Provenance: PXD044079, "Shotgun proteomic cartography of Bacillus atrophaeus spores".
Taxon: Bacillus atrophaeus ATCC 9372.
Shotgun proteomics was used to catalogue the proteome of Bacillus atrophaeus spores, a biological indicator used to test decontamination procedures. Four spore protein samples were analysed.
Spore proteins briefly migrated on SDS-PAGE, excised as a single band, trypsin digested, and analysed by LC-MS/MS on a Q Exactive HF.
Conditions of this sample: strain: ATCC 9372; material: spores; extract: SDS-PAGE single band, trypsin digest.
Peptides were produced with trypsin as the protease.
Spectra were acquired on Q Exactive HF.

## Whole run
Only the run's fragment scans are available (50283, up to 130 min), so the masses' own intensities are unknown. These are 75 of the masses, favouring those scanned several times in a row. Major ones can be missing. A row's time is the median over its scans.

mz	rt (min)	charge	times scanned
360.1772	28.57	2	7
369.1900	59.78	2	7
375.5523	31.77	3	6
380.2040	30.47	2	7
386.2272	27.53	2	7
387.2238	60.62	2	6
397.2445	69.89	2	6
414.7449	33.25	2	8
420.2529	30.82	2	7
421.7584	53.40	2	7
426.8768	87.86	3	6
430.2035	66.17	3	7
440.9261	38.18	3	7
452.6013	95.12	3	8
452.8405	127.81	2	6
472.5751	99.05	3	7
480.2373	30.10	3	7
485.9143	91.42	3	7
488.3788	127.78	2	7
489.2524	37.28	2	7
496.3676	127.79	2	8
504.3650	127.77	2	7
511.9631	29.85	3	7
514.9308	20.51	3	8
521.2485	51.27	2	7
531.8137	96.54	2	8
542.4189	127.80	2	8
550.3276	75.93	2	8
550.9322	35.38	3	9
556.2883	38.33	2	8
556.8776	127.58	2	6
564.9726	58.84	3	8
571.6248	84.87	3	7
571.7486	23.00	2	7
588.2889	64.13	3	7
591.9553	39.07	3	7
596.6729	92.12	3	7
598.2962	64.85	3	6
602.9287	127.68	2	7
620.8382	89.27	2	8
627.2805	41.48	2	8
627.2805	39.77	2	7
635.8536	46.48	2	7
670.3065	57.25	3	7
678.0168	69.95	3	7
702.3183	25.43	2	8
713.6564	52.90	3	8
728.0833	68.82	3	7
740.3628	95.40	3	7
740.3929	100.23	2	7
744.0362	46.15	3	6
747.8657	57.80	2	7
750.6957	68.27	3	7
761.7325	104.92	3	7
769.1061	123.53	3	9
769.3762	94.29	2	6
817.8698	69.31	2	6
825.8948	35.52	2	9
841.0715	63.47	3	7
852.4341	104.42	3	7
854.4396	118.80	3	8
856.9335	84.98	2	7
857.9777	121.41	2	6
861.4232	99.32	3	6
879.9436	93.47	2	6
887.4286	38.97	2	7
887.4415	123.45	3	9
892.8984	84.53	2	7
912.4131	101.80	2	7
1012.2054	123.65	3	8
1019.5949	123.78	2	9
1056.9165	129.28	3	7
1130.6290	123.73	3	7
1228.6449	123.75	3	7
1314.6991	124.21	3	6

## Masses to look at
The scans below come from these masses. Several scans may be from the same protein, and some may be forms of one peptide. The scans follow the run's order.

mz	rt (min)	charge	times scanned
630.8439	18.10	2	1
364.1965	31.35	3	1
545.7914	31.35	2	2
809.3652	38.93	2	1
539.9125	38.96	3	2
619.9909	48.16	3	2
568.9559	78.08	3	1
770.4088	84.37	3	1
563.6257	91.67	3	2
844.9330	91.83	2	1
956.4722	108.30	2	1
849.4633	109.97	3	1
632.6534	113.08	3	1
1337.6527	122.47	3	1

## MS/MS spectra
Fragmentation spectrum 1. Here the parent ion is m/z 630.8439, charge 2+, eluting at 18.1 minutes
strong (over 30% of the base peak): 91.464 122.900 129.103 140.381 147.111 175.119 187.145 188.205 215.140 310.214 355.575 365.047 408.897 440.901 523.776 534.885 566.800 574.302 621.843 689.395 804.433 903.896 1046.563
Top hit: ITIEDKREEK
Posterior probability: 0.99
Could also be: none
From: DNA gyrase subunit B (gyrB, A0ABN3ZGD7)
Fragment matches: 129.103 is y1-H2O; 147.111 is y1; 187.145 is a2; 215.140 is b2; 310.214 is b3-H2O; 523.776 is y8++; 574.302 is y9++; 621.843 is p-H2O++; 689.395 is y5; 804.433 is y6; 1046.563 is y8

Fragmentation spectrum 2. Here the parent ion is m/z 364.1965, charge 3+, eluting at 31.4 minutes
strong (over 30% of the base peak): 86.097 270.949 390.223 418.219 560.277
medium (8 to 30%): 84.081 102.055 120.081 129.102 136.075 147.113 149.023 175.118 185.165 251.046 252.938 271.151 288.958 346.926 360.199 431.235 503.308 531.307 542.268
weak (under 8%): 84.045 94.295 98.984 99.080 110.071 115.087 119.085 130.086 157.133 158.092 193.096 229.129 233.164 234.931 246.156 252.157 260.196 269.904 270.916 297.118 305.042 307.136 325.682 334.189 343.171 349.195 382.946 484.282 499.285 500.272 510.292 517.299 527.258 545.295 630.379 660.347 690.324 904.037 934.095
Top hit: RNFIEANAR
Posterior probability: 0.99
Could also be: none
From: DNA gyrase subunit B (gyrB, A0ABN3ZGD7)
Fragment matches: 84.045 is imm E-H2O; 86.097 is imm L/I; 102.055 is imm E; 120.081 is imm F; 158.092 is y1-NH3; 175.118 is y1; 229.129 is y2-NH3; 246.156 is y2; 271.151 is b2; 343.171 is y3-NH3; 360.199 is y3; 390.223 is a3; 418.219 is b3; 431.235 is y4; 503.308 is a4; 531.307 is b4; 542.268 is y5-H2O; 560.277 is y5; 660.347 is b5

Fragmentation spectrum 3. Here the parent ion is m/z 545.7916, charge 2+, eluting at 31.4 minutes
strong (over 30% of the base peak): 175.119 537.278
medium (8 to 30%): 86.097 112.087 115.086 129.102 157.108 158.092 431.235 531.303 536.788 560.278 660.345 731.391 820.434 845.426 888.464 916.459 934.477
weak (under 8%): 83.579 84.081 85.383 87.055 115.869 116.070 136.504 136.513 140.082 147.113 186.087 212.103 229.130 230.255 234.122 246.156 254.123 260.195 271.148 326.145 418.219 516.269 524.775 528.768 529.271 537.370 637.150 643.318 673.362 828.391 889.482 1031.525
Same neutral mass as scan 2, at another charge and at about the same time. The peaks in common include scan 2's b2, b3, b4, b5, y1, y2, y4 and y5.
Top hit: RNFIEANAR
Posterior probability: 0.99
Could also be: none
From: DNA gyrase subunit B (gyrB, A0ABN3ZGD7)
Fragment matches: 86.097 is imm L/I; 87.055 is imm N; 112.087 is imm R-NH3; 157.108 is y1-H2O; 158.092 is y1-NH3; 175.119 is y1; 186.087 is int. AN; 229.130 is y2-NH3; 246.156 is y2; 254.123 is b2-NH3; 271.148 is b2; 418.219 is b3; 431.235 is y4; 531.303 is b4; 536.788 is p-H2O++; 537.278 is p-NH3++; 560.278 is y5; 643.318 is b5-NH3; 660.345 is b5; 673.362 is y6; 820.434 is y7; 845.426 is b7; 888.464 is a8; 916.459 is b8; 934.477 is y8

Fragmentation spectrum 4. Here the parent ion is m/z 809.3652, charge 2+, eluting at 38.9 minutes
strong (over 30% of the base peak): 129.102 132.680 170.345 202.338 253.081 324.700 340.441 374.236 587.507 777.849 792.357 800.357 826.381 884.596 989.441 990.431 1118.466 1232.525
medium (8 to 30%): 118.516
Top hit: EQKNEYC(cam)YEGGIK
Posterior probability: 0.90
Could also be: none
From: DNA gyrase subunit B (gyrB, A0ABN3ZGD7)
Fragment matches: 129.102 is y1-H2O; 374.236 is y4; 792.357 is b6; 800.357 is p-H2O++; 826.381 is y7; 989.441 is y8; 1118.466 is y9; 1232.525 is y10

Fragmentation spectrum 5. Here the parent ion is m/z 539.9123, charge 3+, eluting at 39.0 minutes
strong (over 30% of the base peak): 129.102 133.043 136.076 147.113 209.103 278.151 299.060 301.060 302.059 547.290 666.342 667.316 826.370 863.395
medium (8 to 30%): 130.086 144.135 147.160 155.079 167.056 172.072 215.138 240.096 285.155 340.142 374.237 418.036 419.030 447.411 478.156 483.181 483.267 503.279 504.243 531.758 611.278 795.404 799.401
Top hit: EQKNEYC(cam)YEGGIK
Posterior probability: 0.90
Could also be: none
From: DNA gyrase subunit B (gyrB, A0ABN3ZGD7)
Fragment matches: 129.102 is y1-H2O; 130.086 is y1-NH3; 133.043 is imm C(cam); 136.076 is imm Y; 147.113 is y1; 240.096 is b2-H2O; 374.237 is y4; 503.279 is y5; 611.278 is b5-H2O; 666.342 is y6; 826.370 is y7

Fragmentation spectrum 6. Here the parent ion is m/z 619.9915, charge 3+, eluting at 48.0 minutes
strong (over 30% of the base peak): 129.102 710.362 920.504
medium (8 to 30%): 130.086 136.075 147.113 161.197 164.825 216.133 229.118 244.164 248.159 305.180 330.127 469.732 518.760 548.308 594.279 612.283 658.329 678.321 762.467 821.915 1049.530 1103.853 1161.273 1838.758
Top hit: SKEVVHEEPIYIEGTK
Posterior probability: 0.90
Could also be: none
From: DNA gyrase subunit B (gyrB, A0ABN3ZGD7)
Fragment matches: 129.102 is y1-H2O; 130.086 is y1-NH3; 136.075 is imm Y; 147.113 is y1; 216.133 is b2; 229.118 is int. EV; 248.159 is y2; 305.180 is y3; 469.732 is b8++; 658.329 is y11++; 710.362 is y6; 821.915 is y14++; 920.504 is y8

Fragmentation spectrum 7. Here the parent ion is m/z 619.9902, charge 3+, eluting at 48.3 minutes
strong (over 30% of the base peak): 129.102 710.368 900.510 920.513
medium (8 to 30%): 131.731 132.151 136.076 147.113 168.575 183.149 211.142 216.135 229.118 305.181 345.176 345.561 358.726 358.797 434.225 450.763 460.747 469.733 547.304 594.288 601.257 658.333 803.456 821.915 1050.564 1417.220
Same precursor as scan 6 and at about the same time. Recurring here: that scan's b2, b8++, y1, y3, y6, y8, y11++ and y14++.
Top hit: SKEVVHEEPIYIEGTK
Posterior probability: 0.99
Could also be: none
From: DNA gyrase subunit B (gyrB, A0ABN3ZGD7)
Fragment matches: 129.102 is y1-H2O; 136.076 is imm Y; 147.113 is y1; 183.149 is int. PI-CO; 211.142 is int. PI; 216.135 is b2; 229.118 is int. EV; 305.181 is y3; 345.176 is b3; 434.225 is y4; 469.733 is b8++; 547.304 is y5; 658.333 is y11++; 710.368 is y6; 821.915 is y14++; 920.513 is y8

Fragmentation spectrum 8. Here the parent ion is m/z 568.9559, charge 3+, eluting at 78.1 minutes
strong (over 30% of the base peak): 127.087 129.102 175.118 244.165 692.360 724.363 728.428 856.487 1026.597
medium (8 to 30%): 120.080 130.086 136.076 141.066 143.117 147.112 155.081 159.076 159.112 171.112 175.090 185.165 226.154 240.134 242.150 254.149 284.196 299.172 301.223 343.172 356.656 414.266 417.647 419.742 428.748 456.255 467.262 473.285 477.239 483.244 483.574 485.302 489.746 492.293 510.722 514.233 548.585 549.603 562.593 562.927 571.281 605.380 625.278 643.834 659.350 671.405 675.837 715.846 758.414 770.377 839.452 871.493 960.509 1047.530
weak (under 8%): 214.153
Top hit: ASVPGVM(ox)SHSMIFAVR
Posterior probability: 0.80
Could also be: ASVPGVMSHSM(ox)IFAVR - 0.20
From: D-alanyl-aminopeptidase (BATR1942_04145, A0ABM5LVK0)
Fragment matches for the leading candidate: 120.080 is imm F; 141.066 is b2-H2O; 159.076 is b2; 175.118 is y1; 240.134 is b3-H2O; 483.244 is y13+++; 483.574 is y13+++ 13C; 492.293 is y4; 605.380 is y5; 643.834 is y12-CH4SO++; 675.837 is y12++; 692.360 is y13-CH4SO++; 715.846 is y13-NH3++; 724.363 is y13++; 960.509 is y8

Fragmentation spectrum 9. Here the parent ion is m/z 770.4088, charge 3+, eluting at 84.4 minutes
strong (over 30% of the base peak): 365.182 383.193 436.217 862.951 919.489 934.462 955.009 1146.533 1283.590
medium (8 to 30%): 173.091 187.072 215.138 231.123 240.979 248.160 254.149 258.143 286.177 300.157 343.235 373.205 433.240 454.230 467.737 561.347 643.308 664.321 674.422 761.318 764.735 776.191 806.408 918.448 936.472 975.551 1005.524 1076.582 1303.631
Top hit: EGLTAIISIKHPDPQFEGQTK
Posterior probability: 0.99
Could also be: none
From: DNA gyrase subunit B (gyrB, A0ABN3ZGD7)
Fragment matches: 173.091 is int. TA; 187.072 is b2; 215.138 is int. LT; 248.160 is y2; 286.177 is int. LTA; 300.157 is b3; 383.193 is b4-H2O; 433.240 is y4; 454.230 is b5-H2O; 467.737 is y8++; 764.735 is p-NH3+++; 806.408 is y14++; 862.951 is y15++; 919.489 is y16++; 934.462 is y8; 955.009 is y17++; 1005.524 is y18++; 1146.533 is y10; 1283.590 is y11

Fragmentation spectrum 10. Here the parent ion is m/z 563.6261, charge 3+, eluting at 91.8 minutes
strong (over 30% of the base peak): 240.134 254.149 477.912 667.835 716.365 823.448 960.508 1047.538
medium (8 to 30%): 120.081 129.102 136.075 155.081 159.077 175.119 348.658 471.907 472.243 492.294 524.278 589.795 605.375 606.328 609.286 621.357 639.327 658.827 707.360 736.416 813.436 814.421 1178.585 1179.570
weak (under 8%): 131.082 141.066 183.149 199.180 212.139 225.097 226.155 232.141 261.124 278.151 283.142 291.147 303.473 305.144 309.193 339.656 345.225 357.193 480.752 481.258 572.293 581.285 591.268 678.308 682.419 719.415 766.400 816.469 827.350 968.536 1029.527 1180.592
Top hit: ASVPGVMSHSMIFAVR
Posterior probability: 0.99
Could also be: none
From: D-alanyl-aminopeptidase (BATR1942_04145, A0ABM5LVK0)
Fragment matches: 120.081 is imm F; 131.082 is a2; 141.066 is b2-H2O; 155.081 is int. PG; 159.077 is b2; 175.119 is y1; 225.097 is int. SH; 240.134 is b3-H2O; 254.149 is int. VPG; 345.225 is y3; 472.243 is y8-NH3++; 477.912 is y13+++; 480.752 is y8++; 481.258 is y8++ 13C; 492.294 is y4; 524.278 is y9++; 581.285 is y10-NH3++; 589.795 is y10++; 605.375 is y5; 639.327 is y11++; 658.827 is y12-H2O++; 667.835 is y12++; 707.360 is y13-H2O++; 716.365 is y13++; 736.416 is y6; 823.448 is y7; 960.508 is y8; 1029.527 is y9-H2O; 1047.538 is y9; 1178.585 is y10; 1179.570 is b12-H2O

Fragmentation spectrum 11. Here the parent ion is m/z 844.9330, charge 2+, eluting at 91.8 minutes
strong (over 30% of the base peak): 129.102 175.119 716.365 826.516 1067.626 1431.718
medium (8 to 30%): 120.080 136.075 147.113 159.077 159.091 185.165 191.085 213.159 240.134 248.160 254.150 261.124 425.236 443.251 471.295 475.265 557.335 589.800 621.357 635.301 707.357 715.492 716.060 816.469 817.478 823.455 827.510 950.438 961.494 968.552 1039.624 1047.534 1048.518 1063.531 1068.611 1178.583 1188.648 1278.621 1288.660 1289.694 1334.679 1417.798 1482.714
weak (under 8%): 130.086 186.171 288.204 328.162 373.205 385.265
The same neutral mass as scan 10, at another charge and at about the same time. Recurring here: that scan's b2, y1, y7, y9, y10, y10++ and y13++.
Top hit: ASVPGVMSHSMIFAVR
Posterior probability: 0.90
Could also be: none
From: D-alanyl-aminopeptidase (BATR1942_04145, A0ABM5LVK0)
Fragment matches: 120.080 is imm F; 159.077 is b2; 175.119 is y1; 240.134 is b3-H2O; 254.150 is int. VPG; 475.265 is y4-NH3; 589.800 is y10++; 707.357 is y13-H2O++; 716.365 is y13++; 823.455 is y7; 1047.534 is y9; 1178.583 is y10; 1334.679 is y12; 1431.718 is y13

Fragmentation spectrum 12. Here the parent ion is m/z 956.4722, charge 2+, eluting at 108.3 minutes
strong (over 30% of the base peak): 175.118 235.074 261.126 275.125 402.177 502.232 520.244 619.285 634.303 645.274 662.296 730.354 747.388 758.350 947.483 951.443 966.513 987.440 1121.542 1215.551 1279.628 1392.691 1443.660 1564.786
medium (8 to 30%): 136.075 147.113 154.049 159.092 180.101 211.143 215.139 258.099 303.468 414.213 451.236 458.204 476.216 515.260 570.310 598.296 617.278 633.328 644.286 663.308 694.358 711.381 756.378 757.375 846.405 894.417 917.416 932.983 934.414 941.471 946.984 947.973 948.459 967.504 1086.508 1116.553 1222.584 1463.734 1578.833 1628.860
Top hit: SM(ox)ITALGTGIGEDFNLEK
Posterior probability: 0.99
Could also be: none
From: DNA gyrase subunit B (gyrB, A0ABN3ZGD7)
Fragment matches: 147.113 is y1; 235.074 is b2; 502.232 is b5-H2O; 520.244 is b5; 633.328 is b6; 894.417 is y7; 934.414 is y8-NH3; 951.443 is y8; 1121.542 is y10; 1222.584 is y11; 1279.628 is y12; 1392.691 is y13; 1463.734 is y14; 1564.786 is y15

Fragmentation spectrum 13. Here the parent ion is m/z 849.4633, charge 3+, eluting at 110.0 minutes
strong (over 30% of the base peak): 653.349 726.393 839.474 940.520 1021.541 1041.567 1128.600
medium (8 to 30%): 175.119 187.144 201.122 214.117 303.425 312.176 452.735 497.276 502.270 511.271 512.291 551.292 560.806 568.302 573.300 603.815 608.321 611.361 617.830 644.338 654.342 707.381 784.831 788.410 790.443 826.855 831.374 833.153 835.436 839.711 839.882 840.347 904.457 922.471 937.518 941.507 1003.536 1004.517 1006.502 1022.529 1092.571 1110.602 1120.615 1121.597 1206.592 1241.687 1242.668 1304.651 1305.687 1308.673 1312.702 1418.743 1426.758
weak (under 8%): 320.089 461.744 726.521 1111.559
Top hit: VSGGLHGVGASVVNALSTTLDVTVHR
Posterior probability: 0.99
Could also be: none
From: DNA gyrase subunit B (gyrB, A0ABN3ZGD7)
Fragment matches: 175.119 is y1; 201.122 is int. LS; 214.117 is int. VN; 312.176 is y2; 452.735 is b11-H2O++; 461.744 is b11++; 502.270 is b12-H2O++; 511.271 is b12++; 512.291 is y4; 551.292 is b6; 560.806 is b13++; 608.321 is b7; 611.361 is y5; 617.830 is b14++; 644.338 is b15-H2O++; 653.349 is b15++; 707.381 is b8; 726.393 is y6; 835.436 is b10; 839.474 is y7; 904.457 is b11-H2O; 922.471 is b11; 940.520 is y8; 1003.536 is b12-H2O; 1021.541 is b12; 1041.567 is y9; 1110.602 is y10-H2O; 1111.559 is y10-NH3; 1120.615 is b13; 1128.600 is y10; 1241.687 is y11; 1305.687 is b15; 1312.702 is y12; 1426.758 is y13

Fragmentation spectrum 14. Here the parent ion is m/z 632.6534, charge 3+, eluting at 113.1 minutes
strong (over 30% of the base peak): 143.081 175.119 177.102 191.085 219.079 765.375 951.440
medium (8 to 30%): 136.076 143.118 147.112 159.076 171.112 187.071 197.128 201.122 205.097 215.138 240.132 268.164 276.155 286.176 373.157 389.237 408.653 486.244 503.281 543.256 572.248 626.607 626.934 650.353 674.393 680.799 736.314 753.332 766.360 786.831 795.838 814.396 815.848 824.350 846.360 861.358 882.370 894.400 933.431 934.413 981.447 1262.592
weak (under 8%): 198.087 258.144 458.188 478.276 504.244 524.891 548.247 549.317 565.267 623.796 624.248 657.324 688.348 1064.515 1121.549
Against scan 12, this peptide measures about 15.99 Da lighter. The peaks in common include scan 12's y1, y8 and y10. Shifted by that mass: scan 12's b2 to 219.079, b5 to 504.244.
Top hit: SMITALGTGIGEDFNLEK
Posterior probability: 0.99
Could also be: none
From: DNA gyrase subunit B (gyrB, A0ABN3ZGD7)
Fragment matches: 147.112 is y1; 191.085 is a2; 219.079 is b2; 258.144 is y2-H2O; 268.164 is int. ITA-H2O; 276.155 is y2; 286.176 is int. ITA; 389.237 is y3; 486.244 is b5-H2O; 503.281 is y4; 504.244 is b5; 650.353 is y5; 688.348 is y13-NH3++; 765.375 is y6; 933.431 is y8-H2O; 934.413 is y8-NH3; 951.440 is y8; 1064.515 is y9; 1121.549 is y10; 1262.592 is y12-NH3

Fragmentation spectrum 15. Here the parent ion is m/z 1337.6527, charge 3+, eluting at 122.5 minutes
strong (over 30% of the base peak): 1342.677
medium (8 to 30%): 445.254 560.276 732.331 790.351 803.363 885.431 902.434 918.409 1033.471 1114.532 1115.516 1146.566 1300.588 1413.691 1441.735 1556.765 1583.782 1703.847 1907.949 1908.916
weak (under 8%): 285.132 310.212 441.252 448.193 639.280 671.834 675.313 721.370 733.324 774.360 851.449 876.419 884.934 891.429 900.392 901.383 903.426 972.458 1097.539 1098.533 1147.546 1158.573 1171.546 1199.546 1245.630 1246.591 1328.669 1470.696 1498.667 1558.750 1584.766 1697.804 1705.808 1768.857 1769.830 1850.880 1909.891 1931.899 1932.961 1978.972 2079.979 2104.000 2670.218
Top hit: HFYINDQPVGELGLNAYTAGFFDVPVIMVAGDDQAAR
Posterior probability: 0.99
Could also be: none
From: D-alanyl-aminopeptidase (BATR1942_04145, A0ABM5LVK0)
Fragment matches: 285.132 is b2; 310.212 is int. PVI; 441.252 is int. PVIM; 445.254 is y4; 448.193 is b3; 560.276 is y5; 671.834 is y13++; 675.313 is b5; 721.370 is y14++; 732.331 is y7; 790.351 is b6; 803.363 is y8; 876.419 is b16-NH3++; 884.934 is b16++; 885.431 is b16++ 13C; 900.392 is b7-H2O; 901.383 is b7-NH3; 902.434 is y9; 918.409 is b7; 1033.471 is y10; 1114.532 is b9; 1146.566 is y11; 1171.546 is b10; 1245.630 is y12; 1300.588 is b11; 1342.677 is y13; 1413.691 is b12; 1441.735 is y14; 1470.696 is b13; 1556.765 is y15; 1583.782 is b14; 1697.804 is b15; 1703.847 is y16; 1768.857 is b16; 1850.880 is y17; 1907.949 is y18; 1909.891 is b36-H2O++; 1931.899 is b17; 1978.972 is y19; 2079.979 is y20; 2104.000 is b19

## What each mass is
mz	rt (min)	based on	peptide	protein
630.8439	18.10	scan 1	ITIEDKREEK	gyrB
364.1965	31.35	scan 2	RNFIEANAR	gyrB
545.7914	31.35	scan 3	RNFIEANAR	gyrB
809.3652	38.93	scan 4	EQKNEYC(cam)YEGGIK	gyrB
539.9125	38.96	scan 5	EQKNEYC(cam)YEGGIK	gyrB
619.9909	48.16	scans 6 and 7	SKEVVHEEPIYIEGTK	gyrB
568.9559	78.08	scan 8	ASVPGVM(ox)SHSMIFAVR (site uncertain)	D-alanyl-aminopeptidase (A0ABM5LVK0)
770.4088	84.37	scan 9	EGLTAIISIKHPDPQFEGQTK	gyrB
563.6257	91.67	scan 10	ASVPGVMSHSMIFAVR	D-alanyl-aminopeptidase (A0ABM5LVK0)
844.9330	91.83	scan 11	ASVPGVMSHSMIFAVR	D-alanyl-aminopeptidase (A0ABM5LVK0)
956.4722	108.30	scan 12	SM(ox)ITALGTGIGEDFNLEK	gyrB
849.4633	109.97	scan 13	VSGGLHGVGASVVNALSTTLDVTVHR	gyrB
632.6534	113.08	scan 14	SMITALGTGIGEDFNLEK	gyrB
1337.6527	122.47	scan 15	HFYINDQPVGELGLNAYTAGFFDVPVIMVAGDDQAAR	D-alanyl-aminopeptidase (A0ABM5LVK0)

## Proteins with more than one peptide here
- Scans 1, 2, 3, 4, 5, 6, 7, 9, 12, 13 and 14: 7 peptides of DNA gyrase subunit B (gyrB, A0ABN3ZGD7). These scans cover residues 113-138, 205-227, 236-251, 321-341, 473-490 and 623-631 of its 638 residues.
- Scans 8, 10, 11 and 15: 2 peptides of D-alanyl-aminopeptidase (BATR1942_04145, A0ABM5LVK0). These scans cover residues 107-159 of its 274 residues.